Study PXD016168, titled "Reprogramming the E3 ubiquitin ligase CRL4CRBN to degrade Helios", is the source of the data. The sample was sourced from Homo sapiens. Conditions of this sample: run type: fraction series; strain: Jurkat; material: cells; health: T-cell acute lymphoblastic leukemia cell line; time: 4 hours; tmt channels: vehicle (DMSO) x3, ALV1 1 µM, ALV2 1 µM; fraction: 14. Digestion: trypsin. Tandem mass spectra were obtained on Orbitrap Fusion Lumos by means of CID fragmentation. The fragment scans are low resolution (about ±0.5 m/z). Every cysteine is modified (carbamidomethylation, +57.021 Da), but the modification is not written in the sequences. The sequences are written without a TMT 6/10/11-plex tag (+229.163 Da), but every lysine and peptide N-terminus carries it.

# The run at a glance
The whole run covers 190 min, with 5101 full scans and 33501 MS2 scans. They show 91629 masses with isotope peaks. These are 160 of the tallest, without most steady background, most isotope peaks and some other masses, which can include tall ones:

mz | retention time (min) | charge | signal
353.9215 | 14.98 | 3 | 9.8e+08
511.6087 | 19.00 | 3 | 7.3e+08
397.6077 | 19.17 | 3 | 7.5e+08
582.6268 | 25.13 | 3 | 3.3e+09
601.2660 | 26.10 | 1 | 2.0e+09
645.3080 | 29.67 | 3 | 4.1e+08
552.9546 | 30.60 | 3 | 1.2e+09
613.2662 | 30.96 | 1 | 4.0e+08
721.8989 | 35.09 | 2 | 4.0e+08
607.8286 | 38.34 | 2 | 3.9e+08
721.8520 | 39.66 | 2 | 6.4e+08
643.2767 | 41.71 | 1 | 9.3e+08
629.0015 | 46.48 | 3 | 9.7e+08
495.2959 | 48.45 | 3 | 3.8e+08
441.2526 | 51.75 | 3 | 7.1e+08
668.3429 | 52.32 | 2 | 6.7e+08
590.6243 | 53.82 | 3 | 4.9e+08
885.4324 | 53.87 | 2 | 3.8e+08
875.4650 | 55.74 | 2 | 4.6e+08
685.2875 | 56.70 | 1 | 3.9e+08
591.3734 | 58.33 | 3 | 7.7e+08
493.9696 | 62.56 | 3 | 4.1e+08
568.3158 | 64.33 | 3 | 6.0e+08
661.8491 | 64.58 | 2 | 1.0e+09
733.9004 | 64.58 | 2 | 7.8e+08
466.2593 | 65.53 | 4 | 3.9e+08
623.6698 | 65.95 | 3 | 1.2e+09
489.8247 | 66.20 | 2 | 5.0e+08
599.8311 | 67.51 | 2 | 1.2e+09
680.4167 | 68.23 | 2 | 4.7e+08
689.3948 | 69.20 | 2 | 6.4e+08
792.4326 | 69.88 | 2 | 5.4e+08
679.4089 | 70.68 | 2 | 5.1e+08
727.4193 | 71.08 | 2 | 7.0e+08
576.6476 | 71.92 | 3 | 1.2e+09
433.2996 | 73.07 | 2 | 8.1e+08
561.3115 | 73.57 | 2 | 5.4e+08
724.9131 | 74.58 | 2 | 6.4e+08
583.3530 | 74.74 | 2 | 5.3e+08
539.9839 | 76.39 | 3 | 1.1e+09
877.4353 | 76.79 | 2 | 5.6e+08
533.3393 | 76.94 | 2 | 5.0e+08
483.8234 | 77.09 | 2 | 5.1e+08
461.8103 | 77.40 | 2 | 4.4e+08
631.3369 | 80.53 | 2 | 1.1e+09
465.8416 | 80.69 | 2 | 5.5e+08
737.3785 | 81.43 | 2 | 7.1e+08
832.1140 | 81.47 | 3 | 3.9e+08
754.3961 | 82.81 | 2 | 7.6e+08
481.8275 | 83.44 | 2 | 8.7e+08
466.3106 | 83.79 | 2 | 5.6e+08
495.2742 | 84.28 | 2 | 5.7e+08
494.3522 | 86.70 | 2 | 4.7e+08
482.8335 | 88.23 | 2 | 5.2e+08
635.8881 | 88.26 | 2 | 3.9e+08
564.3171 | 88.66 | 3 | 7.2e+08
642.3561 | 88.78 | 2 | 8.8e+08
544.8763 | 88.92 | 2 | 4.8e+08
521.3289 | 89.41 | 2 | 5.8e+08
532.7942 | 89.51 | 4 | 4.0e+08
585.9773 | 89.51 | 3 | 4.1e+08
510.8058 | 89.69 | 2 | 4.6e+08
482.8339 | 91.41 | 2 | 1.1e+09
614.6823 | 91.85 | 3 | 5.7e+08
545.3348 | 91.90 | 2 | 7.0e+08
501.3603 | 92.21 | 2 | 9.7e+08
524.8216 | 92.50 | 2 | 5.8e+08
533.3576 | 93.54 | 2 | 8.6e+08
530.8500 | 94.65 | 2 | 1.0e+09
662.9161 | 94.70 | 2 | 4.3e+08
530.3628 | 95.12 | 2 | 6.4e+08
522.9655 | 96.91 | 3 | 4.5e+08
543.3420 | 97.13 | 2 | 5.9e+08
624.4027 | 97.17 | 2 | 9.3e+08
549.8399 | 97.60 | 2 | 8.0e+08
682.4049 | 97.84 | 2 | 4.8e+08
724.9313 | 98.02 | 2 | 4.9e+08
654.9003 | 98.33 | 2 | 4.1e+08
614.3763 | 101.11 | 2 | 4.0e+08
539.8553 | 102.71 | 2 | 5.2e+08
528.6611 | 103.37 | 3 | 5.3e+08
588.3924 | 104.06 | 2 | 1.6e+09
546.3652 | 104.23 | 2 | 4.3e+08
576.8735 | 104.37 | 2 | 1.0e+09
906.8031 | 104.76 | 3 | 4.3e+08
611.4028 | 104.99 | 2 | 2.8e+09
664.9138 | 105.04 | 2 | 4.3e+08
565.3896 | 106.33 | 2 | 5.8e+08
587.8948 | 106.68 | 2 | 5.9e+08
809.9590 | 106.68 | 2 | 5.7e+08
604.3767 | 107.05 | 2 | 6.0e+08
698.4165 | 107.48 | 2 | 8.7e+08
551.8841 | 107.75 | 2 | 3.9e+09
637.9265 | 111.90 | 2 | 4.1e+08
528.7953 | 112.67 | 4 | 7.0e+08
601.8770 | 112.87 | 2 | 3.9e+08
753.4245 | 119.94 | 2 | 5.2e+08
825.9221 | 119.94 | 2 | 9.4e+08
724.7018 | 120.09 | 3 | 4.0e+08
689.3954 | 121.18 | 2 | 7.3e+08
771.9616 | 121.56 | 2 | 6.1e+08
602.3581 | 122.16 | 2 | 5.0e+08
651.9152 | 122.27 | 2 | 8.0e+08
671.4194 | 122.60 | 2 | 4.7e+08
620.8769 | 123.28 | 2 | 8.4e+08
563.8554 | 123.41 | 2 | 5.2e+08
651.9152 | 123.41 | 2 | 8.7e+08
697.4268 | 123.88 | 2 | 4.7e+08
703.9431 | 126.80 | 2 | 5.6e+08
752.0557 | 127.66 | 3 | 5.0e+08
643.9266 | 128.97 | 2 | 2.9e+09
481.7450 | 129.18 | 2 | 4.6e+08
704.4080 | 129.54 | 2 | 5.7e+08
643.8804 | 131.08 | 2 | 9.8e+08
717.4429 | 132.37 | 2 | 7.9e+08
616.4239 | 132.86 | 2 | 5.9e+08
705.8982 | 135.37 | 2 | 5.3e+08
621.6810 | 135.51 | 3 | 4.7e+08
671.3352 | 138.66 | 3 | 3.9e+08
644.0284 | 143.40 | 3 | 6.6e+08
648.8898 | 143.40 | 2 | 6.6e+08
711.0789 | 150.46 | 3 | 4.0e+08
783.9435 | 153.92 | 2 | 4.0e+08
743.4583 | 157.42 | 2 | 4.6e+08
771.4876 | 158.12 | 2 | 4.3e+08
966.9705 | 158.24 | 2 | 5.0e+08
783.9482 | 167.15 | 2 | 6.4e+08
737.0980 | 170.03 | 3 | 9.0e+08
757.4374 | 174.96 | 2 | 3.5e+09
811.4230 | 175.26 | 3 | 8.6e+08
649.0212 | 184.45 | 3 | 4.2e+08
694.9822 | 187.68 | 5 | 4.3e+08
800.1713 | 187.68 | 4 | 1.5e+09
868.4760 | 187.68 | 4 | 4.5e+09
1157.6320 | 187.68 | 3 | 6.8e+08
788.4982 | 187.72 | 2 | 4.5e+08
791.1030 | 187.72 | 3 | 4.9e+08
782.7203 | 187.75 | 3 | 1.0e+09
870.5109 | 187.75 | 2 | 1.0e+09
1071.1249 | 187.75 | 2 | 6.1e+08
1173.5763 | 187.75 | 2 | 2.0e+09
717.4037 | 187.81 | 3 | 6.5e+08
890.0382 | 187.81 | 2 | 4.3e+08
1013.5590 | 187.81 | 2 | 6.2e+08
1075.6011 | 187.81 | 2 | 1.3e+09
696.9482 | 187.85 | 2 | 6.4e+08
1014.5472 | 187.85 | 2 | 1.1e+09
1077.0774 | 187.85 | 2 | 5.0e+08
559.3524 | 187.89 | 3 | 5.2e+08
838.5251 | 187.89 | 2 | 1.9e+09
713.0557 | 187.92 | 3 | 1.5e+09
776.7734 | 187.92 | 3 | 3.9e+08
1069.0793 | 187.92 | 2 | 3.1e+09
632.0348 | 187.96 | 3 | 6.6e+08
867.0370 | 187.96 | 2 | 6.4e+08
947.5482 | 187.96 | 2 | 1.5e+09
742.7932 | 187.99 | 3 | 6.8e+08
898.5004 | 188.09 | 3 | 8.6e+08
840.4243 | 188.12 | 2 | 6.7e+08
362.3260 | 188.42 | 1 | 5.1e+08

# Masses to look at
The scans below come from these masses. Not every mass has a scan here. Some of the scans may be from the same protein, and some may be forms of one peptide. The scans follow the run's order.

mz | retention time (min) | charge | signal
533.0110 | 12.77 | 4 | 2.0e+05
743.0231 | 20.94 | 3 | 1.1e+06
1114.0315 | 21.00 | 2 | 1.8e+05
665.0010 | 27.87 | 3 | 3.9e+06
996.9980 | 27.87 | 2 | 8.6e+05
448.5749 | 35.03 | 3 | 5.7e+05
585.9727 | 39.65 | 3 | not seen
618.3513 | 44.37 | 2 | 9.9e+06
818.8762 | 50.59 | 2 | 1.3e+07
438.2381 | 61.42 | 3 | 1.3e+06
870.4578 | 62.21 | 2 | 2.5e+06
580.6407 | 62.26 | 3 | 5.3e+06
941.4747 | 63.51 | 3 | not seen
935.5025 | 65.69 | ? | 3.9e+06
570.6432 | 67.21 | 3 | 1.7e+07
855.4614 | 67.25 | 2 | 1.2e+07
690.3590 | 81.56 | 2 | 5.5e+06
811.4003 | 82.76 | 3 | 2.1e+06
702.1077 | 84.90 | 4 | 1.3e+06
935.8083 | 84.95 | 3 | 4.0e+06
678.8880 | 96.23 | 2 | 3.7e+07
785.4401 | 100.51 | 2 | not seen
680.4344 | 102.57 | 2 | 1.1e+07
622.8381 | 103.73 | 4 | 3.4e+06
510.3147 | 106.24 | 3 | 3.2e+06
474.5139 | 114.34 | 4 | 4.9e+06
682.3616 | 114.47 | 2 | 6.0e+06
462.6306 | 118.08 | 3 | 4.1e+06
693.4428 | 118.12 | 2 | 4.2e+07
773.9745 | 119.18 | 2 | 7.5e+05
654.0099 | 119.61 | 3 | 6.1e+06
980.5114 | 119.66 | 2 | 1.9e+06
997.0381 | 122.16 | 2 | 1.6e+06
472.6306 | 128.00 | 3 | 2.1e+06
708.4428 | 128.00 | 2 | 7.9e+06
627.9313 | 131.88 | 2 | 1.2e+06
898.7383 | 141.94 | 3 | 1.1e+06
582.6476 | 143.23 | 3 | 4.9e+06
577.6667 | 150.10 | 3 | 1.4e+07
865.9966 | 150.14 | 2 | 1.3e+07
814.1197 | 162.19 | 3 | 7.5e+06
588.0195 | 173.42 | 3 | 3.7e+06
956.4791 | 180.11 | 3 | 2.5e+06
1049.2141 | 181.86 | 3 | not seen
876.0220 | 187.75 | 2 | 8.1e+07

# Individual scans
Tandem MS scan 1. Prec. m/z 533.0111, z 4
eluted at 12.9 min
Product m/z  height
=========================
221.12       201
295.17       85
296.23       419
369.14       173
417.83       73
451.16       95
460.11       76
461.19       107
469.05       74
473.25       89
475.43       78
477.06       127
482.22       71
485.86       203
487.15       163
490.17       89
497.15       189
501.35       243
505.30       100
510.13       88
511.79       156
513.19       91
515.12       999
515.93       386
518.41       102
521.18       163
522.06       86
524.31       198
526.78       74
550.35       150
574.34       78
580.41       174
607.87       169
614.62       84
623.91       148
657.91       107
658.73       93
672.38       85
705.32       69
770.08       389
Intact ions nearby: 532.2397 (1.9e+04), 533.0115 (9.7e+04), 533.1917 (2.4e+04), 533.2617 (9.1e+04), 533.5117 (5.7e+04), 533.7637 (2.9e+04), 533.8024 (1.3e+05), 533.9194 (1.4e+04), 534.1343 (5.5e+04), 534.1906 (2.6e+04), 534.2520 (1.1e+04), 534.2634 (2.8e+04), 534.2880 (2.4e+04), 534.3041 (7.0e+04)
Ranked matches: {"RQNGTEDESYEYRPR": 0.99}
Peak identities: 296.23 (y4^2+); 485.86 (y7^2+); 550.35 (y8^2+); 607.87 (y9^2+); 672.38 (y10^2+); 482.22 (y11^3+); 501.35 (y12^3+); 580.41 (b8^2+); 623.91 (b9^2+); 705.32 (b10^2+); 770.08 (b11^2+); 574.34 (y4-NH3)

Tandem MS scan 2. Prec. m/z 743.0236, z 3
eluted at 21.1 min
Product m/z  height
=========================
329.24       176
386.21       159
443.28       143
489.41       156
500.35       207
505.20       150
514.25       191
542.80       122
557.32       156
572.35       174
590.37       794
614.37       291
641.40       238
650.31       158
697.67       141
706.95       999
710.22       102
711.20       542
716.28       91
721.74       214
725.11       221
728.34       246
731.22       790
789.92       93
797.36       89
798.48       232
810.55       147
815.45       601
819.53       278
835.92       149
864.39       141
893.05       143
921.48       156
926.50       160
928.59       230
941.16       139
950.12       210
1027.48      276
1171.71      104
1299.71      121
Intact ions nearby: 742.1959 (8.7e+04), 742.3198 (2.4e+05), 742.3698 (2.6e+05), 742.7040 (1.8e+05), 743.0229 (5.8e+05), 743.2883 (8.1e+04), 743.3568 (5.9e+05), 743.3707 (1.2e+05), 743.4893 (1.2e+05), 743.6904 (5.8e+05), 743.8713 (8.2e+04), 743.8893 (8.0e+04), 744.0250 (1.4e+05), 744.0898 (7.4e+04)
Ranked matches: {"DGSTPGPGEGSQLSNGGGGGPGR": 0.99}
Peak identities: 329.24 (y3); 386.21 (y4); 443.28 (y5); 500.35 (y6); 557.32 (y7); 614.37 (y8); 728.34 (y9); 815.45 (y10); 928.59 (y11); 819.53 (y19^2+); 489.41 (b3); 590.37 (b4); 1027.48 (b9); 542.80 (b10^2+); 1171.71 (b11); 1299.71 (b12); 650.31 (b12^2+); 706.95 (b13^2+); 835.92 (b16^2+); 864.39 (b17^2+); 893.05 (b18^2+); 921.48 (b19^2+); 950.12 (b20^2+); 797.36 (y10-H2O); 810.55 (y19-H2O^2+); 641.40 (b12-H2O^2+); 941.16 (b20-H2O^2+); 572.35 (y13^2+ or b4-H2O); 798.48 (b15-H2O^2+ or y10-NH3)

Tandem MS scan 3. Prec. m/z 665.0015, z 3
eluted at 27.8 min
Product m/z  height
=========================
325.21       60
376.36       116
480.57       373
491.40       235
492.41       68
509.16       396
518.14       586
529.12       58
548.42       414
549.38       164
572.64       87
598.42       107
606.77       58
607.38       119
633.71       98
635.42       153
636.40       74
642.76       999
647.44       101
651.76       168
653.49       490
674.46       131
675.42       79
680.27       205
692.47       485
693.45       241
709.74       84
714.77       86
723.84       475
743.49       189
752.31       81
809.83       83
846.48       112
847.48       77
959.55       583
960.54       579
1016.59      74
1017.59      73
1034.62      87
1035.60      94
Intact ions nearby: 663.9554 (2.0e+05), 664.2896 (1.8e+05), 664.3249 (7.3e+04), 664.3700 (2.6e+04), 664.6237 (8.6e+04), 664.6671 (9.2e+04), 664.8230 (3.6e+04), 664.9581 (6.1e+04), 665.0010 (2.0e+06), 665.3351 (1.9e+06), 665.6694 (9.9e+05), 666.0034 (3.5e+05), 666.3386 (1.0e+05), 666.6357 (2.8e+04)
Ranked matches: {"ENGSDNLPSSAGSGDK": 0.90}
Peak identities: 376.36 (y1); 491.40 (y2); 548.42 (y3); 635.42 (y4); 692.47 (y5); 1034.62 (y9); 518.14 (y9^2+); 846.48 (b6); 959.55 (b7); 529.12 (b8^2+); 572.64 (b9^2+); 651.76 (b11^2+); 674.46 (y5-H2O); 1016.59 (y9-H2O); 606.77 (b10-H2O^2+); 492.41 (y2 iso1); 549.38 (y3 iso1); 636.40 (y4 iso1); 693.45 (y5 iso1); 847.48 (b6 iso1)

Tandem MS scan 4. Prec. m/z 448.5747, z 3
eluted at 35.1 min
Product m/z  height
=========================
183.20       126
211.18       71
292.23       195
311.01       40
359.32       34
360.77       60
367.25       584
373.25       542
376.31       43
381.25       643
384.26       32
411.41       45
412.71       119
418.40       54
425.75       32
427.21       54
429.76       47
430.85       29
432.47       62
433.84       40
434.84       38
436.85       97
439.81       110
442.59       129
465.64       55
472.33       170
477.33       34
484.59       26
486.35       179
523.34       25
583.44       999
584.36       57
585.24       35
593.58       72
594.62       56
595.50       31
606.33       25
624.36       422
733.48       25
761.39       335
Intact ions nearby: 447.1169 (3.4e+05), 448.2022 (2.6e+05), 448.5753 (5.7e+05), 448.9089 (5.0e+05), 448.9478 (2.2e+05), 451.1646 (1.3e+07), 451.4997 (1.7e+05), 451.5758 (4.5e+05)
Ranked matches: {"CSFHPIPTR": 0.99}
Peak identities: 373.25 (y3); 486.35 (y4); 583.44 (y5); 292.23 (y5^2+); 360.77 (y6^2+); 624.36 (b3); 761.39 (b4); 381.25 (b4^2+); 429.76 (b5^2+); 606.33 (b3-H2O); 442.59 (p-H2O^3+); 584.36 (y5 iso1)

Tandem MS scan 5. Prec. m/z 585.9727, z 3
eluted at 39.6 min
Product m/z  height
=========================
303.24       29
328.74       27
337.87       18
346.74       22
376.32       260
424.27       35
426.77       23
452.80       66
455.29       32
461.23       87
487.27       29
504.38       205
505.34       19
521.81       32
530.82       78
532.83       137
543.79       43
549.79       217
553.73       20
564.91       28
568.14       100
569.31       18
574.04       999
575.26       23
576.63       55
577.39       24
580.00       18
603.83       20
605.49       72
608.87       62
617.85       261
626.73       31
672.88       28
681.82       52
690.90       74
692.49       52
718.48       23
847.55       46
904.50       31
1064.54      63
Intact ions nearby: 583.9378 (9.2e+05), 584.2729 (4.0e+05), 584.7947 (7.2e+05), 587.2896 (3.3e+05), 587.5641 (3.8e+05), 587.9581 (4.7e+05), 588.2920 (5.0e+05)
Ranked matches: {"IVM[Oxidation]EEGCSTQK": 0.99}
Peak identities: 376.32 (y1); 504.38 (y2); 605.49 (y3); 303.24 (y3^2+); 692.49 (y4); 346.74 (y4^2+); 426.77 (y5^2+); 455.29 (y6^2+); 718.48 (b4); 847.55 (b5); 904.50 (b6); 452.80 (b6^2+); 1064.54 (b7); 532.83 (b7^2+); 626.73 (b9^2+); 690.90 (b10^2+); 617.85 (b9-H2O^2+); 681.82 (b10-H2O^2+); 505.34 (y2 iso1)

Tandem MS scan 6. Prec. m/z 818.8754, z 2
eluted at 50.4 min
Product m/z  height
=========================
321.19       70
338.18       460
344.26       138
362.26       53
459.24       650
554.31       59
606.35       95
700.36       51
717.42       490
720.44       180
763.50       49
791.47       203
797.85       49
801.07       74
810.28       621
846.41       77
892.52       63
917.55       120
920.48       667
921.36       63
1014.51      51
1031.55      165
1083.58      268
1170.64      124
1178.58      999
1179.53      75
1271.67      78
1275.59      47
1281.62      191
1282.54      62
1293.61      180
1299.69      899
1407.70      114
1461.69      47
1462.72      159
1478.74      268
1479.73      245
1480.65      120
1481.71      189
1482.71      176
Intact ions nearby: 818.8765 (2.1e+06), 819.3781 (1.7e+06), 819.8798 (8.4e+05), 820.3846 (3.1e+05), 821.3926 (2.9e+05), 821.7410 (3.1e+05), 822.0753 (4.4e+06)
Ranked matches: {"NDFNAEYSEYR": 0.99}
Peak identities: 338.18 (y2); 554.31 (y4); 717.42 (y5); 846.41 (y6); 917.55 (y7); 1031.55 (y8); 1178.58 (y9); 1293.61 (y10); 344.26 (b1); 606.35 (b3); 720.44 (b4); 791.47 (b5); 920.48 (b6); 1083.58 (b7); 1170.64 (b8); 1299.69 (b9); 1462.72 (b10); 321.19 (y2-NH3); 700.36 (y5-NH3); 1014.51 (y8-NH3); 1275.59 (y10-H2O); 1281.62 (b9-H2O); 763.50 (a5); 892.52 (a6); 1271.67 (a9); 459.24 (b2 or y7^2+); 810.28 (p-H2O^2+); 921.36 (b6 iso1); 1179.53 (y9 iso1)

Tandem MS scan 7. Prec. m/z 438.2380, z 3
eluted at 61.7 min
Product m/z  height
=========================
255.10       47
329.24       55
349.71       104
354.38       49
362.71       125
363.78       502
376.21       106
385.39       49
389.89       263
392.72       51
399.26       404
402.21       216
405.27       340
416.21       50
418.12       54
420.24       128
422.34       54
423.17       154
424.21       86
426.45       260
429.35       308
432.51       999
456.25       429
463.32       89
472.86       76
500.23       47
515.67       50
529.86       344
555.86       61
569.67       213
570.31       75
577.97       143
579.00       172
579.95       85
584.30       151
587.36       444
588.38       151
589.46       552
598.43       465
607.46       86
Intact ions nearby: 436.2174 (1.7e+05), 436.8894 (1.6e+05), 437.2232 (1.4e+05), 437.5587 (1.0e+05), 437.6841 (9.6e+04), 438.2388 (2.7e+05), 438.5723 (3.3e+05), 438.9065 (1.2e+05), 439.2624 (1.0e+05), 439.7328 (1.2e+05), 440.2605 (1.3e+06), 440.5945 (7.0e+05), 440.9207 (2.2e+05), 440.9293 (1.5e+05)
Ranked matches: {"VPYHFANHV": 0.99}
Peak identities: 255.10 (y2); 587.36 (y5); 362.71 (y6^2+); 329.24 (b1); 426.45 (b2); 589.46 (b3); 363.78 (b4^2+); 472.86 (b6^2+); 529.86 (b7^2+); 598.43 (b8^2+); 432.51 (p-H2O^3+); 588.38 (y5 iso1)

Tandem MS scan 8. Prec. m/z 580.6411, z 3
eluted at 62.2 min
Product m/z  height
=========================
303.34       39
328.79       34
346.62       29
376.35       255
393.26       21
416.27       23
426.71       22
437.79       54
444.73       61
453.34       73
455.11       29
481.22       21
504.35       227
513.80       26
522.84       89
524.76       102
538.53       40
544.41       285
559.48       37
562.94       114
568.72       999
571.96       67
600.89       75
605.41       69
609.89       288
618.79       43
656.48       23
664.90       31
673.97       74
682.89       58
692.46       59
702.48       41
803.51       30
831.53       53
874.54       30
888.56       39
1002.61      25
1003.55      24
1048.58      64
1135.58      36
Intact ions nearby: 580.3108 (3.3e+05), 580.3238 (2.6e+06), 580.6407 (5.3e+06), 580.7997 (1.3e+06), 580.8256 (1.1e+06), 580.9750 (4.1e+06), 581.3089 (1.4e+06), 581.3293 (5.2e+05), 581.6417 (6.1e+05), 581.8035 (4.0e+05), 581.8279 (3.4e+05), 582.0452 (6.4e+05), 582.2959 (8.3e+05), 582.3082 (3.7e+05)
Against scan 5, the neutral mass is about 15.99 Da lighter. Recurring here: scan 5's y1, y2, y3, y3^2+, y4 and y5^2+. Shifted by that mass, divided by the ion's charge: scan 5's b4 to 702.48, b5 to 831.53, b6 to 888.56, b6^2+ to 444.73, b7 to 1048.58.
Ranked matches: {"IVMEEGCSTQK": 0.99}
Peak identities: 376.35 (y1); 504.35 (y2); 605.41 (y3); 303.34 (y3^2+); 692.46 (y4); 426.71 (y5^2+); 702.48 (b4); 831.53 (b5); 416.27 (b5^2+); 888.56 (b6); 444.73 (b6^2+); 1048.58 (b7); 524.76 (b7^2+); 1135.58 (b8); 568.72 (b8^2+); 618.79 (b9^2+); 682.89 (b10^2+); 609.89 (b9-H2O^2+); 673.97 (b10-H2O^2+)

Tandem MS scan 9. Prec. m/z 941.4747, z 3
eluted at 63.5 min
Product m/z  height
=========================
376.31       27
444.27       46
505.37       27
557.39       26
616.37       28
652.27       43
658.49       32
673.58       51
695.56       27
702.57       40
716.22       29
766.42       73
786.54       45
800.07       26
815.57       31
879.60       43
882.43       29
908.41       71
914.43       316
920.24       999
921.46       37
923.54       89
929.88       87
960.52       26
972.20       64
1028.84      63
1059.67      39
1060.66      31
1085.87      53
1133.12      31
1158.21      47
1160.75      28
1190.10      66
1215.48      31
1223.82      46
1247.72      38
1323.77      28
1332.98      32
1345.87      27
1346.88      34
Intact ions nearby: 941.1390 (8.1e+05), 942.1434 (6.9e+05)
Ranked matches: {"VDLTQSSVTNASSGNDHLNM[Oxidation]EK picked at isotope +1": 0.90}
Peak identities: 376.31 (y1); 505.37 (y2); 766.42 (y4); 879.60 (y5); 695.56 (y10^2+); 1133.12 (y19^2+); 444.27 (b2); 557.39 (b3); 658.49 (b4); 786.54 (b5); 960.52 (b7); 1059.67 (b8); 1160.75 (b9); 1345.87 (b11); 972.20 (b17^2+); 1223.82 (b21^2+); 1060.66 (b8 iso1)

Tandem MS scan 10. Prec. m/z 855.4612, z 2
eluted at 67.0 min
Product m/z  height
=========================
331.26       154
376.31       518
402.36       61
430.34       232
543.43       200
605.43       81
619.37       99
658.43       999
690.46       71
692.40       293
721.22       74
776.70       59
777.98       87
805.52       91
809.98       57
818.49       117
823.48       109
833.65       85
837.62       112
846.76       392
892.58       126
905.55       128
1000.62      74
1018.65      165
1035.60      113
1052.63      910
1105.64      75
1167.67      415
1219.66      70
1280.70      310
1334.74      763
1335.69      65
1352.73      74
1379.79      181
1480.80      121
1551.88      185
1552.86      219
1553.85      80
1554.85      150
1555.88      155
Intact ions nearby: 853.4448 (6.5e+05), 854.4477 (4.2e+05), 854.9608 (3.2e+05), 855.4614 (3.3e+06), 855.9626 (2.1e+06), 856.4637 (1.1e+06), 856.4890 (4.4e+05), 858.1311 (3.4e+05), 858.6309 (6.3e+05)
Ranked matches: {"TVIDCSISNDK": 0.99}
Peak identities: 376.31 (y1); 605.43 (y3); 692.40 (y4); 805.52 (y5); 892.58 (y6); 1052.63 (y7); 1167.67 (y8); 1280.70 (y9); 1379.79 (y10); 690.46 (y10^2+); 331.26 (b1); 430.34 (b2); 543.43 (b3); 658.43 (b4); 818.49 (b5); 905.55 (b6); 1018.65 (b7); 1105.64 (b8); 1219.66 (b9); 1334.74 (b10); 1035.60 (y7-NH3); 1000.62 (b7-H2O); 402.36 (a2); 846.76 (p-H2O^2+); 1335.69 (b10 iso1)

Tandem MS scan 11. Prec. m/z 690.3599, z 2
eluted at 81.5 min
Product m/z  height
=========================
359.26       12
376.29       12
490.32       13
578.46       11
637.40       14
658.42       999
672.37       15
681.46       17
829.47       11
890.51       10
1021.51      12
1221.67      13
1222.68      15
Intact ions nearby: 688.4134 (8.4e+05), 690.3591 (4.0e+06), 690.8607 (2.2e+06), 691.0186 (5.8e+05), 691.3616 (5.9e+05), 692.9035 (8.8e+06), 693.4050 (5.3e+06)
Ranked matches: {"EMFGYM[Oxidation]K": 0.90}
Peak identities: 376.29 (y1); 490.32 (b2); 637.40 (b3)

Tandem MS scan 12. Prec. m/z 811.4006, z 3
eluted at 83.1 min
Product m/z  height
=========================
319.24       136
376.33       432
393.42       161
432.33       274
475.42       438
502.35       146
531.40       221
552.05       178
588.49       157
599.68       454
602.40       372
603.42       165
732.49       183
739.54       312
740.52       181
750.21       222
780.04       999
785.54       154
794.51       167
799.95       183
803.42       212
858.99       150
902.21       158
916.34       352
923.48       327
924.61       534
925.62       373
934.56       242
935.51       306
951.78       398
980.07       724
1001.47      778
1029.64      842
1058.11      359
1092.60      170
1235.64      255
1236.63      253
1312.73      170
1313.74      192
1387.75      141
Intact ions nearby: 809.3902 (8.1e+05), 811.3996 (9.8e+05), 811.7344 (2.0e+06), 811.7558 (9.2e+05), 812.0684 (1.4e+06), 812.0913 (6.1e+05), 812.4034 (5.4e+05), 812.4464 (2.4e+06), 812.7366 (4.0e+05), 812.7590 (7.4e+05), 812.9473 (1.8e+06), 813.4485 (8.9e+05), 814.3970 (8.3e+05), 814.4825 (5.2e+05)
Ranked matches: {"DSQATAMSVDCLGQHAVLSGR": 0.99}
Peak identities: 319.24 (y3); 531.40 (y5); 602.40 (y6); 739.54 (y7); 924.61 (y9); 599.68 (y11^2+); 1312.73 (y12); 750.21 (y14^2+); 732.49 (b5); 803.42 (b6); 934.56 (b7); 1235.64 (b10); 916.34 (b15^2+); 951.78 (b16^2+); 785.54 (b6-H2O); 432.33 (y4 or b2); 740.52 (y7 iso1); 925.62 (y9 iso1)

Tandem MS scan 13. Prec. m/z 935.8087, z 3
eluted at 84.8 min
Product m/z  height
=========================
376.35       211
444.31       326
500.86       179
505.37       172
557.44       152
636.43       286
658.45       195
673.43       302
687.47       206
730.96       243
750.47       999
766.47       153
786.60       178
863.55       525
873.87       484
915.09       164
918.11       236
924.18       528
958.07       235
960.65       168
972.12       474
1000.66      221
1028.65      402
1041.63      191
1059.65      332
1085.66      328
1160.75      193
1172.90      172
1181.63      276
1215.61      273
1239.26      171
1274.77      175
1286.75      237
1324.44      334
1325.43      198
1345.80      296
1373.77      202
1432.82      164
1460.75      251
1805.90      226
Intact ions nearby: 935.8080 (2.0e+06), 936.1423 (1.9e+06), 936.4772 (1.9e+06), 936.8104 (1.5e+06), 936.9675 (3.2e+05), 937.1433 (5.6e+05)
Ranked matches: {"VDLTQSSVTNASSGNDHLNMEK": 0.99}
Peak identities: 376.35 (y1); 505.37 (y2); 636.43 (y3); 750.47 (y4); 863.55 (y5); 1000.66 (y6); 500.86 (y6^2+); 1286.75 (y9); 1373.77 (y10); 687.47 (y10^2+); 1460.75 (y11); 730.96 (y11^2+); 766.47 (y12^2+); 873.87 (y14^2+); 1181.63 (y20^2+); 1239.26 (y21^2+); 444.31 (b2); 557.44 (b3); 658.45 (b4); 786.60 (b5); 960.65 (b7); 1059.65 (b8); 1160.75 (b9); 1274.77 (b10); 1345.80 (b11); 673.43 (b11^2+); 1432.82 (b12); 1805.90 (b16); 972.12 (b17^2+); 1028.65 (b18^2+); 1085.66 (b19^2+); 1215.61 (b21^2+); 958.07 (y16-H2O^2+); 1041.63 (b8-H2O)

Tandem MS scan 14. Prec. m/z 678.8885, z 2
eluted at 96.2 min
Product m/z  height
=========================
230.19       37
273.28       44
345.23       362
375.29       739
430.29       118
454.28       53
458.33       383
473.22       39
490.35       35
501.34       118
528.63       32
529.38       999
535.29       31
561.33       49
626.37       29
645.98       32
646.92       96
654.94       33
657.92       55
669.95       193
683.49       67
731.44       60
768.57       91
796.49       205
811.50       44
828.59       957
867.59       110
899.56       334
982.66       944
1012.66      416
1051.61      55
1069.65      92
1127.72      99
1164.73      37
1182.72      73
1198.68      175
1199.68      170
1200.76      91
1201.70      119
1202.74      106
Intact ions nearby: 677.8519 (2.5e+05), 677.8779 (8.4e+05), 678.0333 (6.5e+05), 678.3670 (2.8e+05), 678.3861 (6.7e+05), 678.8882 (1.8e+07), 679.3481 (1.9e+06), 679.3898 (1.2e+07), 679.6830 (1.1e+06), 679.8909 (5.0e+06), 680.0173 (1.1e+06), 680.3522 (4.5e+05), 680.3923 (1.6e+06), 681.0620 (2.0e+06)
Ranked matches: {"DLAPGIADSLR": 0.99}
Peak identities: 375.29 (y3); 490.35 (y4); 561.33 (y5); 731.44 (y7); 828.59 (y8); 899.56 (y9); 1012.66 (y10); 345.23 (b1); 458.33 (b2); 529.38 (b3); 626.37 (b4); 683.49 (b5); 796.49 (b6); 867.59 (b7); 982.66 (b8); 1069.65 (b9); 1182.72 (b10); 473.22 (y4-NH3); 811.50 (y8-NH3); 1051.61 (b9-H2O); 1164.73 (b10-H2O); 430.29 (a2); 501.34 (a3); 768.57 (a6); 669.95 (p-H2O^2+)

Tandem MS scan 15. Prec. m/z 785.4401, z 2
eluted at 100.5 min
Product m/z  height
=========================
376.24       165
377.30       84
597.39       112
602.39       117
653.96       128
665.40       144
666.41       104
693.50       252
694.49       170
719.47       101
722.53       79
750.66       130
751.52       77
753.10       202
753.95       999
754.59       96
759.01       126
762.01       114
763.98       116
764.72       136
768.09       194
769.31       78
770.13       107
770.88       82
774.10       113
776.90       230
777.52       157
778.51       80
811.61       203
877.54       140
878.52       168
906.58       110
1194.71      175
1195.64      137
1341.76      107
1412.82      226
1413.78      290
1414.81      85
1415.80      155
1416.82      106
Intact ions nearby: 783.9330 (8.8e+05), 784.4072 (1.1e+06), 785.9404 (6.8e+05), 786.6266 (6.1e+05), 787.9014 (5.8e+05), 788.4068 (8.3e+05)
Ranked matches: {"FCQLVTSEK": 0.98}
Peak identities: 376.24 (y1); 693.50 (y4); 597.39 (y8^2+); 377.30 (b1); 665.40 (b3); 778.51 (b4); 877.54 (b5); 1194.71 (b8); 1195.64 (b8 iso1)

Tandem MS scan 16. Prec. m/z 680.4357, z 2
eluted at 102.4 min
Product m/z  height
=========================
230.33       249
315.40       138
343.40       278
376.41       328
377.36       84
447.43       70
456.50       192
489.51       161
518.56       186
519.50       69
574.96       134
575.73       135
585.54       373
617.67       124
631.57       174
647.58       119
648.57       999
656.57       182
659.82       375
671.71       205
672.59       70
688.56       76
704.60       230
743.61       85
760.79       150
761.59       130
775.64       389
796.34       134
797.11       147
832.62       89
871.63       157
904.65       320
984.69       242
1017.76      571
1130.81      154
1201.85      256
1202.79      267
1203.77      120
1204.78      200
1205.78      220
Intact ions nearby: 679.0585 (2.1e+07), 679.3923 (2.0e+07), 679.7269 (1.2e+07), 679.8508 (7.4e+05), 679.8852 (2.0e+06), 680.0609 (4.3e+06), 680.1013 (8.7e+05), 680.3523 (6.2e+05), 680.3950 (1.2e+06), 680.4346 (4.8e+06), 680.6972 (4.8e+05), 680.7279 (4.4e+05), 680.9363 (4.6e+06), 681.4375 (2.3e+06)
Ranked matches: {"ILEASQLK": 0.99}
Peak identities: 376.41 (y1); 489.51 (y2); 617.67 (y3); 704.60 (y4); 775.64 (y5); 904.65 (y6); 1017.76 (y7); 343.40 (b1); 456.50 (b2); 585.54 (b3); 656.57 (b4); 743.61 (b5); 871.63 (b6); 984.69 (b7); 315.40 (a1); 671.71 (p-H2O^2+); 377.36 (y1 iso1)

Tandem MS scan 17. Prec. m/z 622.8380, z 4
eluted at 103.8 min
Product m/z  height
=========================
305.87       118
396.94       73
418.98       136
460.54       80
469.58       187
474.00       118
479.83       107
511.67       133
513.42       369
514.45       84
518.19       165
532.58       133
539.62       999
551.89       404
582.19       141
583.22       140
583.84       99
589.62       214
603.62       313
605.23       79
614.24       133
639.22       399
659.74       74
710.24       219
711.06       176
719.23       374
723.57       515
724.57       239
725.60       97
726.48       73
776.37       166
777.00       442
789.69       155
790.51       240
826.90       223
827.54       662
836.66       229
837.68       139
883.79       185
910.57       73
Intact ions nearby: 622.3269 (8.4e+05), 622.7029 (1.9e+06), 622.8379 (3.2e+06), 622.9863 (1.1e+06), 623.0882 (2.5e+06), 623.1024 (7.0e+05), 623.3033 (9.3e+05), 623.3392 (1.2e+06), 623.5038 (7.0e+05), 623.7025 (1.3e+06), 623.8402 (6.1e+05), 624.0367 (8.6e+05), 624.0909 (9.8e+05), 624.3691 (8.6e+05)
Ranked matches: {"LGLPLLTDCAQPSRPHGSPSR": 0.90}
Peak identities: 539.62 (y10^2+); 603.62 (y11^2+); 639.22 (y12^2+); 719.23 (y13^2+); 479.83 (y13^3+); 776.37 (y14^2+); 518.19 (y14^3+); 826.90 (y15^2+); 551.89 (y15^3+); 883.79 (y16^2+); 589.62 (y16^3+); 659.74 (y18^3+); 513.42 (b3); 723.57 (b5); 836.66 (b6); 789.69 (b13-H2O^2+); 514.45 (b3 iso1); 724.57 (b5 iso1); 837.68 (b6 iso1)

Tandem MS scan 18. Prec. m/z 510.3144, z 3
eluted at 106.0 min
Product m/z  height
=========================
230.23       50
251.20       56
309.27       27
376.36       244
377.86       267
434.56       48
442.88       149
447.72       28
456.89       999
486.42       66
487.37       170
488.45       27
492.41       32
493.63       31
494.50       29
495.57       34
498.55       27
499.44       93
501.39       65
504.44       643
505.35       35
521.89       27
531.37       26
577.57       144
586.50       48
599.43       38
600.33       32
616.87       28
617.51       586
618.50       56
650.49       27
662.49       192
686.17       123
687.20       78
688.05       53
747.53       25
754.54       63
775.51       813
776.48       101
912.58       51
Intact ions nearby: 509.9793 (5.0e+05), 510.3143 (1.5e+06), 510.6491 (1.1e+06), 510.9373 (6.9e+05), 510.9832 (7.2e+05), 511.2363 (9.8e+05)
Ranked matches: {"TLSMLHLQK": 0.99}
Peak identities: 376.36 (y1); 504.44 (y2); 617.51 (y3); 309.27 (y3^2+); 754.54 (y4); 377.86 (y4^2+); 434.56 (y5^2+); 531.37 (b3); 662.49 (b4); 775.51 (b5); 912.58 (b6); 456.89 (b6^2+); 577.57 (b8^2+); 486.42 (y2-H2O); 487.37 (y2-NH3); 488.45 (y2-NH3 iso1); 505.35 (y2 iso1); 618.50 (y3 iso1); 776.48 (b5 iso1)

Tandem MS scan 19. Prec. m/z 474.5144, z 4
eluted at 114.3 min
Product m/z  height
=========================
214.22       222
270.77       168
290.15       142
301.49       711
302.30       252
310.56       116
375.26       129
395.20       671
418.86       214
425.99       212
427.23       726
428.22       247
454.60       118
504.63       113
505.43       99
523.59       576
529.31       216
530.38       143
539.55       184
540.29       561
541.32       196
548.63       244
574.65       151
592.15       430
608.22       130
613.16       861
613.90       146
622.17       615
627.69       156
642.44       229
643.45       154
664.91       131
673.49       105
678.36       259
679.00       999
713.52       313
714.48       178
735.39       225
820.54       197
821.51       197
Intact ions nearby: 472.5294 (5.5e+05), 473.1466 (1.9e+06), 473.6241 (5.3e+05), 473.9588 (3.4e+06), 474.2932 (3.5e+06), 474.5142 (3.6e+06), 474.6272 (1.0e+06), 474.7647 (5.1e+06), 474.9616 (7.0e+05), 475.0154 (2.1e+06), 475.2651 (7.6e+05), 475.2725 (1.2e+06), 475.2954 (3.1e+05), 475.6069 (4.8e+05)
Ranked matches: {"DALLAHGTSFLLHDR": 0.99}
Peak identities: 290.15 (y2); 427.23 (y3); 214.22 (y3^2+); 540.29 (y4); 270.77 (y4^2+); 523.59 (y9^2+); 592.15 (y10^2+); 395.20 (y10^3+); 627.69 (y11^2+); 418.86 (y11^3+); 529.31 (b3); 642.44 (b4); 713.52 (b5); 425.99 (b6^2+); 454.60 (b7^2+); 548.63 (b9^2+); 622.17 (b10^2+); 678.36 (b11^2+); 574.65 (b14^3+); 539.55 (b9-H2O^2+); 428.22 (y3 iso1); 541.32 (y4 iso1); 714.48 (b5 iso1)

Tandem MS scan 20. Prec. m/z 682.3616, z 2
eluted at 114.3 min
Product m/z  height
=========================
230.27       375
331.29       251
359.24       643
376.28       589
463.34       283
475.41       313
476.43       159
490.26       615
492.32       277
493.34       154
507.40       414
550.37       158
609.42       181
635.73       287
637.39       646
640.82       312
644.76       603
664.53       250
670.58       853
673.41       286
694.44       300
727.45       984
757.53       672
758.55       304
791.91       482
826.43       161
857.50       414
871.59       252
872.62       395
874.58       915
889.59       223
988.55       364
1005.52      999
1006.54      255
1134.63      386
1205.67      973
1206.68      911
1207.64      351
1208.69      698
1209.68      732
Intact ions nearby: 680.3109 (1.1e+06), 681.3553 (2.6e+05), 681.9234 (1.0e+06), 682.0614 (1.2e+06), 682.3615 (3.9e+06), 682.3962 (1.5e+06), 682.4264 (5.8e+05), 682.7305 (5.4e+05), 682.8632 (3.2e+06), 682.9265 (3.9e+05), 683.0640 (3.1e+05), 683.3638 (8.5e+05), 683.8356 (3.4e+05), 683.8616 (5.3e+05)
Against scan 11, this peptide measures about 16.00 Da lighter. The peaks in common include scan 11's b2, b3 and y1.
Ranked matches: {"EMFGYMK": 0.99}
Peak identities: 376.28 (y1); 507.40 (y2); 670.58 (y3); 727.45 (y4); 874.58 (y5); 1005.52 (y6); 359.24 (b1); 490.26 (b2); 637.39 (b3); 694.44 (b4); 857.50 (b5); 988.55 (b6); 331.29 (a1); 609.42 (a3); 673.41 (p-H2O^2+); 1006.54 (y6 iso1)

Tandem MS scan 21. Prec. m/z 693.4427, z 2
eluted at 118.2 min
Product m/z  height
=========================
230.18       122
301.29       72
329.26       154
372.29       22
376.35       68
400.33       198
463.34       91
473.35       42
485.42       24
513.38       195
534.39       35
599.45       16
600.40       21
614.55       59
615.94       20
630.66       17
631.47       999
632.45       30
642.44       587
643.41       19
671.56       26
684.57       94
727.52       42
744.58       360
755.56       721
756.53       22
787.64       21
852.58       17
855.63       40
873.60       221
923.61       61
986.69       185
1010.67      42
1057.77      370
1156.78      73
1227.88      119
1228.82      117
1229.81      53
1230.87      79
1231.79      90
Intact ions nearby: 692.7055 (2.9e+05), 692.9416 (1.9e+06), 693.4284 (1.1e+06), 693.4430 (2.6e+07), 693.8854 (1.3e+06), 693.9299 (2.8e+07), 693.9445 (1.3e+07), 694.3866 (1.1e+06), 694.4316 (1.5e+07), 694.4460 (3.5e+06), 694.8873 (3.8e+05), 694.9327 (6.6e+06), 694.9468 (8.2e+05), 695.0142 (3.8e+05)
Ranked matches: {"VALELPASK": 0.99}
Peak identities: 376.35 (y1); 463.34 (y2); 534.39 (y3); 631.47 (y4); 744.58 (y5); 873.60 (y6); 986.69 (y7); 1057.77 (y8); 329.26 (b1); 400.33 (b2); 513.38 (b3); 642.44 (b4); 755.56 (b5); 852.58 (b6); 923.61 (b7); 1010.67 (b8); 855.63 (y6-H2O); 301.29 (a1); 372.29 (a2); 485.42 (a3); 684.57 (p-H2O^2+); 632.45 (y4 iso1); 643.41 (b4 iso1); 756.53 (b5 iso1)

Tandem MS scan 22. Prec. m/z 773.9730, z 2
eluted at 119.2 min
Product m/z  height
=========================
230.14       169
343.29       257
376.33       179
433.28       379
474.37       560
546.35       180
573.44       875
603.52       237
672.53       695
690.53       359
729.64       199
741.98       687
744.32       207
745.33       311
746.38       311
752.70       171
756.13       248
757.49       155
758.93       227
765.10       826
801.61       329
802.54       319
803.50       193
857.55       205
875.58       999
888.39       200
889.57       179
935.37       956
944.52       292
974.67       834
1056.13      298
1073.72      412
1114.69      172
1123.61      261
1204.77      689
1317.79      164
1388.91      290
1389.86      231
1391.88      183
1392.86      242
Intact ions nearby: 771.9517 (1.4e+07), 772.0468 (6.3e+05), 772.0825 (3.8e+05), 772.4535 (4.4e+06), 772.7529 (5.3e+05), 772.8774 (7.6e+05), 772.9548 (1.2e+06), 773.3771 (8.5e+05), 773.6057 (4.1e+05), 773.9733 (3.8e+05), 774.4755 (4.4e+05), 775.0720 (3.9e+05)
Ranked matches: {"IMVVGQSGLGK": 0.99}
Peak identities: 376.33 (y1); 433.28 (y2); 546.35 (y3); 603.52 (y4); 690.53 (y5); 875.58 (y7); 974.67 (y8); 1073.72 (y9); 1204.77 (y10); 343.29 (b1); 474.37 (b2); 573.44 (b3); 672.53 (b4); 729.64 (b5); 857.55 (b6); 944.52 (b7); 1114.69 (b9); 765.10 (p-H2O^2+)

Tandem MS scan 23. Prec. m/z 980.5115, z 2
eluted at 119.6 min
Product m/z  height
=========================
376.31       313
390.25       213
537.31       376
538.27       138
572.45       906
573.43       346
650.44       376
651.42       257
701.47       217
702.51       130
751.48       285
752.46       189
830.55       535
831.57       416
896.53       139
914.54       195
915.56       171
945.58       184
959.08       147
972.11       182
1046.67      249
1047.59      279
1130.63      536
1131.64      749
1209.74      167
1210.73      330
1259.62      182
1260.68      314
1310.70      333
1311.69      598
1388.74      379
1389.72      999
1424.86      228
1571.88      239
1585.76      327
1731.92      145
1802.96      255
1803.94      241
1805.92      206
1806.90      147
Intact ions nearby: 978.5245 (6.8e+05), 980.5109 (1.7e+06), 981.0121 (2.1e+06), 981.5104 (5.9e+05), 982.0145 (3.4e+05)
Ranked matches: {"CFITYTDEEPVK": 0.99}
Peak identities: 376.31 (y1); 572.45 (y3); 701.47 (y4); 830.55 (y5); 945.58 (y6); 1046.67 (y7); 1209.74 (y8); 1310.70 (y9); 390.25 (b1); 537.31 (b2); 650.44 (b3); 751.48 (b4); 914.54 (b5); 1130.63 (b7); 1259.62 (b8); 1388.74 (b9); 896.53 (b5-H2O); 538.27 (b2 iso1); 573.43 (y3 iso1); 702.51 (y4 iso1)

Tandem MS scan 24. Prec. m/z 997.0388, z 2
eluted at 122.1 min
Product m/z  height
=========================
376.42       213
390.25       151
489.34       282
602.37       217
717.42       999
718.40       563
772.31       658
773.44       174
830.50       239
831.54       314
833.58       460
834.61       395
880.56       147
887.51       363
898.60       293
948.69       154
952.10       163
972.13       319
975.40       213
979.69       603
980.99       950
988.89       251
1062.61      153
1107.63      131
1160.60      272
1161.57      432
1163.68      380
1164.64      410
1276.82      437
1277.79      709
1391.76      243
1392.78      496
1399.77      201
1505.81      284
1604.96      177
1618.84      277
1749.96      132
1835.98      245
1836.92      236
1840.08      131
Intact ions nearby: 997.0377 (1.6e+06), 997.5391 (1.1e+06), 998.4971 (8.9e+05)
Ranked matches: {"CVIDITNDTNLEK": 0.99}
Peak identities: 376.42 (y1); 833.58 (y5); 948.69 (y6); 1062.61 (y7); 1163.68 (y8); 1276.82 (y9); 1391.76 (y10); 390.25 (b1); 489.34 (b2); 602.37 (b3); 717.42 (b4); 830.50 (b5); 1160.60 (b8); 988.89 (p-NH3^2+); 718.40 (b4 iso1)

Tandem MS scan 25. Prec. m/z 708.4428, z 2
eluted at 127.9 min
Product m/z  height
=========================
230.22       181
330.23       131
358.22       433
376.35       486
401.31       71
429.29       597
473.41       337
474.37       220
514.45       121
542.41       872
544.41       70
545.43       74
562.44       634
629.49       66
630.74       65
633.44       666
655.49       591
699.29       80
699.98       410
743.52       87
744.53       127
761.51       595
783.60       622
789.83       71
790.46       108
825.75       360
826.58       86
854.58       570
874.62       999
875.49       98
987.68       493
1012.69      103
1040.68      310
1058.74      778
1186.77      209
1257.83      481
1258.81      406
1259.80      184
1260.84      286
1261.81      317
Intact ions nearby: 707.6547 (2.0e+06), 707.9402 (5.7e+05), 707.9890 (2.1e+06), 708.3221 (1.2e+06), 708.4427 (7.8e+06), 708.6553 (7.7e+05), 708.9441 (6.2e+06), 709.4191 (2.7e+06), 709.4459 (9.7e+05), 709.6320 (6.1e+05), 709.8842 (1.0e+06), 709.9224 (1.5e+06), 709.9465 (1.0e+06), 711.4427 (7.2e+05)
Ranked matches: {"QAILQAWK": 0.99}
Peak identities: 376.35 (y1); 562.44 (y2); 633.44 (y3); 761.51 (y4); 874.62 (y5); 987.68 (y6); 1058.74 (y7); 358.22 (b1); 429.29 (b2); 542.41 (b3); 655.49 (b4); 783.60 (b5); 854.58 (b6); 1040.68 (b7); 544.41 (y2-H2O); 545.43 (y2-NH3); 743.52 (y4-H2O); 744.53 (y4-NH3); 330.23 (a1); 401.31 (a2); 514.45 (a3); 1012.69 (a7); 875.49 (y5 iso1)

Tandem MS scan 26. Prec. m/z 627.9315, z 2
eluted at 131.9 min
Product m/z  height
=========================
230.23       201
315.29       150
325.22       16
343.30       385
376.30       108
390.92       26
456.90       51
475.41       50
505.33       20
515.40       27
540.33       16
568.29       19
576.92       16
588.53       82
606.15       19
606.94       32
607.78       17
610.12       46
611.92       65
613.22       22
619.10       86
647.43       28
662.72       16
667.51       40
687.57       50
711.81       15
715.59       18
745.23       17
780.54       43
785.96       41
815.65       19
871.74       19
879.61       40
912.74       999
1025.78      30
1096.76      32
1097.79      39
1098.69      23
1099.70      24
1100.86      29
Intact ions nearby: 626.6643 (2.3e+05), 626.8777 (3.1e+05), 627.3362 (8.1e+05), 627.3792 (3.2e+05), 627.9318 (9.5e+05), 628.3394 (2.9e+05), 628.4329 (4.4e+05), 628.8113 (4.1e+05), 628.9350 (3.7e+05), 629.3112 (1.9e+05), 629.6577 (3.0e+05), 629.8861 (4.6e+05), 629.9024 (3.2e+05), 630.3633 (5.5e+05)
Ranked matches: {"IPQVLVK": 0.99}
Peak identities: 376.30 (y1); 475.41 (y2); 588.53 (y3); 687.57 (y4); 912.74 (y6); 456.90 (y6^2+); 343.30 (b1); 667.51 (b4); 780.54 (b5); 879.61 (b6); 315.29 (a1); 619.10 (p-H2O^2+)

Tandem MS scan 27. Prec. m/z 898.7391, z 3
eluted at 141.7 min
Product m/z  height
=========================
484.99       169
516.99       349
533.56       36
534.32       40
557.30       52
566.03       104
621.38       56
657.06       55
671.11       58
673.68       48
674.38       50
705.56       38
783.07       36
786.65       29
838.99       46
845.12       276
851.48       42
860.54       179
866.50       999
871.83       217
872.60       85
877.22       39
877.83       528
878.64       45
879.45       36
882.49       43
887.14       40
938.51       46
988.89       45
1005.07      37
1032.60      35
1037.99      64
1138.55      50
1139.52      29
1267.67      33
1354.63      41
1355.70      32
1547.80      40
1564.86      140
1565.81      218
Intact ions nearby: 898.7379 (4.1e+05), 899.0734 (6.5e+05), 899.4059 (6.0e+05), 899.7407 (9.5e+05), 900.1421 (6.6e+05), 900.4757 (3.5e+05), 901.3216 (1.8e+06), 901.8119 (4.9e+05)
Ranked matches: {"EM[Oxidation]DTART[Phospho]PLSEAEFEEIMNR": 0.70, "EM[Oxidation]DT[Phospho]ARTPLSEAEFEEIMNR": 0.10, "anything else": 0.20}
Peak identities (first sequence): 938.51 (y7); 534.32 (y8^2+); 1138.55 (y9); 1267.67 (y10); 1354.63 (y11); 1564.86 (y13); 783.07 (y13^2+); 621.38 (b3); 566.03 (b7^2+); 671.11 (b9^2+); 1547.80 (y13-NH3); 988.89 (y17-H3PO4^2+); 516.99 (b7-H3PO4^2+); 866.50 (p-H3PO4^3+); 1139.52 (y9 iso1); 1355.70 (y11 iso1)

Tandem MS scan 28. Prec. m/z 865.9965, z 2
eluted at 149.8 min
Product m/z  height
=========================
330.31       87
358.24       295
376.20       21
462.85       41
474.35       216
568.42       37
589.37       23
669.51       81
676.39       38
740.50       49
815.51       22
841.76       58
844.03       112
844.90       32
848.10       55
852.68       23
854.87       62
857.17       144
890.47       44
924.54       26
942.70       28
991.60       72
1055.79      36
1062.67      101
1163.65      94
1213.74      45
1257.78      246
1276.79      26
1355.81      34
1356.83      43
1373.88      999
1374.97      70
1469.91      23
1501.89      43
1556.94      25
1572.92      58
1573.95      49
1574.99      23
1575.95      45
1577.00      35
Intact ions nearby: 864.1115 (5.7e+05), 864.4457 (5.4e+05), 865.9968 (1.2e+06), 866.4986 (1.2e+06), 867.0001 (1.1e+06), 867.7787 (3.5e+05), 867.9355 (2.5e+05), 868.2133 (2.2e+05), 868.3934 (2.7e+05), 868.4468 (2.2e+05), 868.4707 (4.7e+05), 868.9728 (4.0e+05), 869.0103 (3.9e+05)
Ranked matches: {"QPLTATTLSDVLSR": 0.99}
Peak identities: 474.35 (y4); 589.37 (y5); 676.39 (y6); 890.47 (y8); 991.60 (y9); 1062.67 (y10); 1163.65 (y11); 1276.79 (y12); 1373.88 (y13); 358.24 (b1); 568.42 (b3); 669.51 (b4); 740.50 (b5); 942.70 (b7); 1055.79 (b8); 1257.78 (b10); 1469.91 (b12); 1556.94 (b13); 1355.81 (y13-H2O); 924.54 (b7-H2O); 330.31 (a1); 857.17 (p-H2O^2+); 1374.97 (y13 iso1)

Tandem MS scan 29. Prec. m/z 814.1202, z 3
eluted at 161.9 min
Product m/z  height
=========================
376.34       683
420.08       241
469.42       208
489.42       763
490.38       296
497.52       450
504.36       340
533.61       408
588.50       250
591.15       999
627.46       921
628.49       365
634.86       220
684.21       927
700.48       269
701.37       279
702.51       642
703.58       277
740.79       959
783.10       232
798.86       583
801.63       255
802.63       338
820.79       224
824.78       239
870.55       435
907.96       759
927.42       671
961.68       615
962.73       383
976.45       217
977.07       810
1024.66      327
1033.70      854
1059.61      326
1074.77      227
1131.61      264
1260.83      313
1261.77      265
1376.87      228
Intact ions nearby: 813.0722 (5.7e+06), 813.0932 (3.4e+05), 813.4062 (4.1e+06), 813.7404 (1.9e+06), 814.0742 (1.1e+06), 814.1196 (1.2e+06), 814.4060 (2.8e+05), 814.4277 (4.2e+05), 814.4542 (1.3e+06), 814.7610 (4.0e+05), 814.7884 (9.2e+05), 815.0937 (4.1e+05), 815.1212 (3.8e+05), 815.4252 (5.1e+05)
Ranked matches: {"IFHPNVGAN[Deamidated]GEICVNVLK": 0.90}
Peak identities: 376.34 (y1); 489.42 (y2); 588.50 (y3); 702.51 (y4); 801.63 (y5); 961.68 (y6); 1074.77 (y7); 1260.83 (y9); 907.96 (y15^2+); 700.48 (y17^3+); 627.46 (b3); 420.08 (b5^2+); 469.42 (b6^2+); 533.61 (b8^2+); 591.15 (b9^2+); 684.21 (b11^2+); 740.79 (b12^2+); 820.79 (b13^2+); 927.42 (b15^2+); 976.45 (b16^2+ or y16^2+); 628.49 (b3 iso1); 703.58 (y4 iso1); 962.73 (y6 iso1); 1261.77 (y9 iso1)

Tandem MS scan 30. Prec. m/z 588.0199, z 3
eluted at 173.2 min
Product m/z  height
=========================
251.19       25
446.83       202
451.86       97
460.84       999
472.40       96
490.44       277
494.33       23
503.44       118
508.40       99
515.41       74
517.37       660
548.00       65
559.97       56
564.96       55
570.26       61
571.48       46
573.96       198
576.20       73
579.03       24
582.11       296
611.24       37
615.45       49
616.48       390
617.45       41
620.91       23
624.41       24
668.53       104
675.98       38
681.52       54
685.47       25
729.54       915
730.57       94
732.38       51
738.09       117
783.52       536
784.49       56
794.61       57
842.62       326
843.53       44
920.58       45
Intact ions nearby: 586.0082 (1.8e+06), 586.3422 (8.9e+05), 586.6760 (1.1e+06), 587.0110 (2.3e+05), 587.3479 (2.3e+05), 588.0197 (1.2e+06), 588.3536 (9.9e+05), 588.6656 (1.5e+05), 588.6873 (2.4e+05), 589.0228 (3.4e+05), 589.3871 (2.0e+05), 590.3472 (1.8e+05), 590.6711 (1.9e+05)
Ranked matches: {"EIPVDHLITNIIR": 0.99}
Peak identities: 515.41 (y4); 616.48 (y5); 729.54 (y6); 842.62 (y7); 490.44 (y8^2+); 548.00 (y9^2+); 472.40 (b2); 668.53 (b4); 783.52 (b5); 920.58 (b6); 460.84 (b6^2+); 517.37 (b7^2+); 573.96 (b8^2+); 624.41 (b9^2+); 681.52 (b10^2+); 738.09 (b11^2+); 794.61 (b12^2+); 451.86 (b6-H2O^2+); 508.40 (b7-H2O^2+); 564.96 (b8-H2O^2+); 615.45 (b9-H2O^2+); 582.11 (p-H2O^3+); 617.45 (y5 iso1); 730.57 (y6 iso1); 784.49 (b5 iso1); 843.53 (y7 iso1)

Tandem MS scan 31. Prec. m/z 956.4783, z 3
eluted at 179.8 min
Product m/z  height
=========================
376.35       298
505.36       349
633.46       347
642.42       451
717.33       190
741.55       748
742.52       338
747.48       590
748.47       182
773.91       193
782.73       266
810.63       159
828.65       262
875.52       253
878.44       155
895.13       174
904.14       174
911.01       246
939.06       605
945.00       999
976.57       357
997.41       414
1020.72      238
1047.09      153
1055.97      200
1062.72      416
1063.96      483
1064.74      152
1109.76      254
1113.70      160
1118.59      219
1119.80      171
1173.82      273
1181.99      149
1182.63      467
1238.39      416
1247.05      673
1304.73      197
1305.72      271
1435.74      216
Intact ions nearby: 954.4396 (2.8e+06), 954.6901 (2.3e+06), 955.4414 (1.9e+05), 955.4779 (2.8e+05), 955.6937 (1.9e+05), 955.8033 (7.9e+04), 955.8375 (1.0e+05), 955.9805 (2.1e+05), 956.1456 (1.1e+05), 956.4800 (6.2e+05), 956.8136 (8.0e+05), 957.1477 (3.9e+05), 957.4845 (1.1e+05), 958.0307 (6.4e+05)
Ranked matches: {"WLIVSFSGGQQDDDNTQNQEK": 0.99}
Peak identities: 376.35 (y1); 505.36 (y2); 633.46 (y3); 747.48 (y4); 875.52 (y5); 976.57 (y6); 1435.74 (y10); 782.73 (y11^2+); 1020.72 (y16^2+); 1063.96 (y17^2+); 1113.70 (y18^2+); 642.42 (b3); 741.55 (b4); 828.65 (b5); 1062.72 (b7); 1304.73 (b10); 717.33 (b11^2+); 997.41 (b16^2+); 1181.99 (b19^2+); 1247.05 (b20^2+); 810.63 (b5-H2O); 742.52 (b4 iso1); 748.47 (y4 iso1)

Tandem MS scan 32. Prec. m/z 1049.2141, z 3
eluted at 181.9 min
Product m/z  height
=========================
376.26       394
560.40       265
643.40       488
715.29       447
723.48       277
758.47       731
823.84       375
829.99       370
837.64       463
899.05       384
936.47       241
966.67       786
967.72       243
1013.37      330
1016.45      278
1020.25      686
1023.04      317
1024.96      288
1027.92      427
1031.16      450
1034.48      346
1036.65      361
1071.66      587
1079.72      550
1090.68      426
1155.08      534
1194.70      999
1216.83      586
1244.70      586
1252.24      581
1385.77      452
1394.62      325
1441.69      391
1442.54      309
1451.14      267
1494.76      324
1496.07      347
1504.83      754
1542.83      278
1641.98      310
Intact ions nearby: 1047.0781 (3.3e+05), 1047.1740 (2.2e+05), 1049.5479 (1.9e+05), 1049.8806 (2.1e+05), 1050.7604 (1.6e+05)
Ranked matches: {"QLGDN[Deamidated]EAITQEIVGCAHLENYALK": 0.98}
Peak identities: 376.26 (y1); 560.40 (y3); 723.48 (y4); 837.64 (y5); 966.67 (y6); 1079.72 (y7); 1216.83 (y8); 1504.83 (y11); 1194.70 (y19^2+); 1252.24 (y20^2+); 1394.62 (y23^2+); 643.40 (b4); 758.47 (b5); 1071.66 (b8); 1542.83 (b12); 1641.98 (b13); 1034.48 (b17^2+); 1090.68 (b18^2+); 1155.08 (b19^2+); 1385.77 (b23^2+); 1024.96 (b17-H2O^2+); 967.72 (y6 iso1)

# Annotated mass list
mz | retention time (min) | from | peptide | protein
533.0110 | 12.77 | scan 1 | RQNGTEDESYEYRPR | FRYL
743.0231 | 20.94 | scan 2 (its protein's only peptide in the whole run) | DGSTPGPGEGSQLSNGGGGGPGR | ADARB1 (rests on one peptide)
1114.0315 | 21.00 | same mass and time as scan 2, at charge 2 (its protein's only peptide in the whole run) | DGSTPGPGEGSQLSNGGGGGPGR | ADARB1 (rests on one peptide)
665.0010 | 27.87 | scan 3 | ENGSDNLPSSAGSGDK | TPD52L2
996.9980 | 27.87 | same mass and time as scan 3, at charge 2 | ENGSDNLPSSAGSGDK | TPD52L2
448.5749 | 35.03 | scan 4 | CSFHPIPTR | JMJD1C
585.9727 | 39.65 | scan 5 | IVM[Oxidation]EEGCSTQK | POLR1B
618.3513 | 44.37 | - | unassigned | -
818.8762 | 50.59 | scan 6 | NDFNAEYSEYR | ELL
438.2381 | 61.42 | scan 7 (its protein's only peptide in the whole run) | VPYHFANHV | ZDHHC21 (rests on one peptide)
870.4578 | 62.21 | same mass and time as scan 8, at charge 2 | IVMEEGCSTQK | POLR1B
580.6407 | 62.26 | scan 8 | IVMEEGCSTQK | POLR1B
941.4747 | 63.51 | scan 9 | VDLTQSSVTNASSGNDHLNM[Oxidation]EK picked at isotope +1 | JMJD1C
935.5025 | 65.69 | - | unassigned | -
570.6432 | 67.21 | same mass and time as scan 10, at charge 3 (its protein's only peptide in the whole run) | TVIDCSISNDK | TFDP1 (rests on one peptide)
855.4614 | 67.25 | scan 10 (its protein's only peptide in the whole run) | TVIDCSISNDK | TFDP1 (rests on one peptide)
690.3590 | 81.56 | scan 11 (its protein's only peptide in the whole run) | EMFGYM[Oxidation]K | NDUFC2 (or a close relative) (rests on one peptide)
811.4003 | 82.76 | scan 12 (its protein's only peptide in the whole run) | DSQATAMSVDCLGQHAVLSGR | WDR59 (rests on one peptide)
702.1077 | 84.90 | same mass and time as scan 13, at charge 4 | VDLTQSSVTNASSGNDHLNMEK | JMJD1C
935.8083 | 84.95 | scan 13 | VDLTQSSVTNASSGNDHLNMEK | JMJD1C
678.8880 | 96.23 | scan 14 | DLAPGIADSLR | POLR1B
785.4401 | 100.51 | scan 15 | FCQLVTSEK | JMJD1C
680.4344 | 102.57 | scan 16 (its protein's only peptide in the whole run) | ILEASQLK | POLRMT (rests on one peptide)
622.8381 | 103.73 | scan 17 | LGLPLLTDCAQPSRPHGSPSR | ELL
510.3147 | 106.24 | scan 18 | TLSMLHLQK | NLRC3
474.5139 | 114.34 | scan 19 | DALLAHGTSFLLHDR | POLR1B
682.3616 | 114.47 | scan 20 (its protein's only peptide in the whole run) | EMFGYMK | NDUFC2 (or a close relative) (rests on one peptide)
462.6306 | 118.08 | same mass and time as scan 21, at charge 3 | VALELPASK | URB1
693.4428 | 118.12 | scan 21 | VALELPASK | URB1
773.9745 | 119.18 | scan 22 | IMVVGQSGLGK | SEPTIN9 (or a close relative)
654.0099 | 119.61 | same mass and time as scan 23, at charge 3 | CFITYTDEEPVK | HNRNPDL
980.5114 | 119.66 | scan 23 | CFITYTDEEPVK | HNRNPDL
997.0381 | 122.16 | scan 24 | CVIDITNDTNLEK | JMJD1C
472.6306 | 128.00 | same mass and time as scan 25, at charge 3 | QAILQAWK | MED24
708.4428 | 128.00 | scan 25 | QAILQAWK | MED24
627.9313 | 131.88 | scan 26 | IPQVLVK | MED24
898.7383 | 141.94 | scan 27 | EM[Oxidation]DTART[Phospho]PLSEAEFEEIMNR (site uncertain) | CPSF6
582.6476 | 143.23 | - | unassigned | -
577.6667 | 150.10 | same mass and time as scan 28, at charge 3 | QPLTATTLSDVLSR | FRYL
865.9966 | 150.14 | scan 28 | QPLTATTLSDVLSR | FRYL
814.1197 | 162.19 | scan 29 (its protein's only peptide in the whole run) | IFHPNVGAN[Deamidated]GEICVNVLK | UBE2S (rests on one peptide)
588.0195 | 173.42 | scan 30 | EIPVDHLITNIIR | NLRC3
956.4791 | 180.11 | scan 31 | WLIVSFSGGQQDDDNTQNQEK | URB1
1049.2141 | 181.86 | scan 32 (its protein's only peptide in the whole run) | QLGDN[Deamidated]EAITQEIVGCAHLENYALK | VTA1 (rests on one peptide)
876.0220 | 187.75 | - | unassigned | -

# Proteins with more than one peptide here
- Scans 1 and 28: 2 peptides of Protein furry homolog-like (FRYL, O94915). These scans cover residues 84-98 and 1838-1851 of its 3013 residues.
- Scans 4, 9, 13, 15 and 24: 4 peptides of Probable JmjC domain-containing histone demethylation protein 2C (JMJD1C, Q15652). These scans cover residues 508-520, 572-593, 684-692 and 1813-1821 of its 2540 residues.
- Scans 5, 8, 14 and 19: 3 peptides of DNA-directed RNA polymerase I subunit RPA2 (POLR1B, Q9H9Y6). These scans cover residues 288-298, 569-579 and 1043-1057 of its 1135 residues.
- Scans 6 and 17: 2 peptides of RNA polymerase II elongation factor ELL (ELL, P55199). These scans cover residues 425-445 and 527-537 of its 621 residues.
- Scans 18 and 30: 2 peptides of NLR family CARD domain-containing protein 3 (NLRC3, Q7RTR2). These scans cover residues 242-254 and 751-759 of its 1065 residues.
- Scans 21 and 31: 2 peptides of Nucleolar pre-ribosomal-associated protein 1 (URB1, O60287). These scans cover residues 608-616 and 1389-1409 of its 2271 residues.
- Scans 25 and 26: 2 peptides of Mediator of RNA polymerase II transcription subunit 24 (MED24, O75448). These scans cover residues 8-15 and 313-319 of its 989 residues.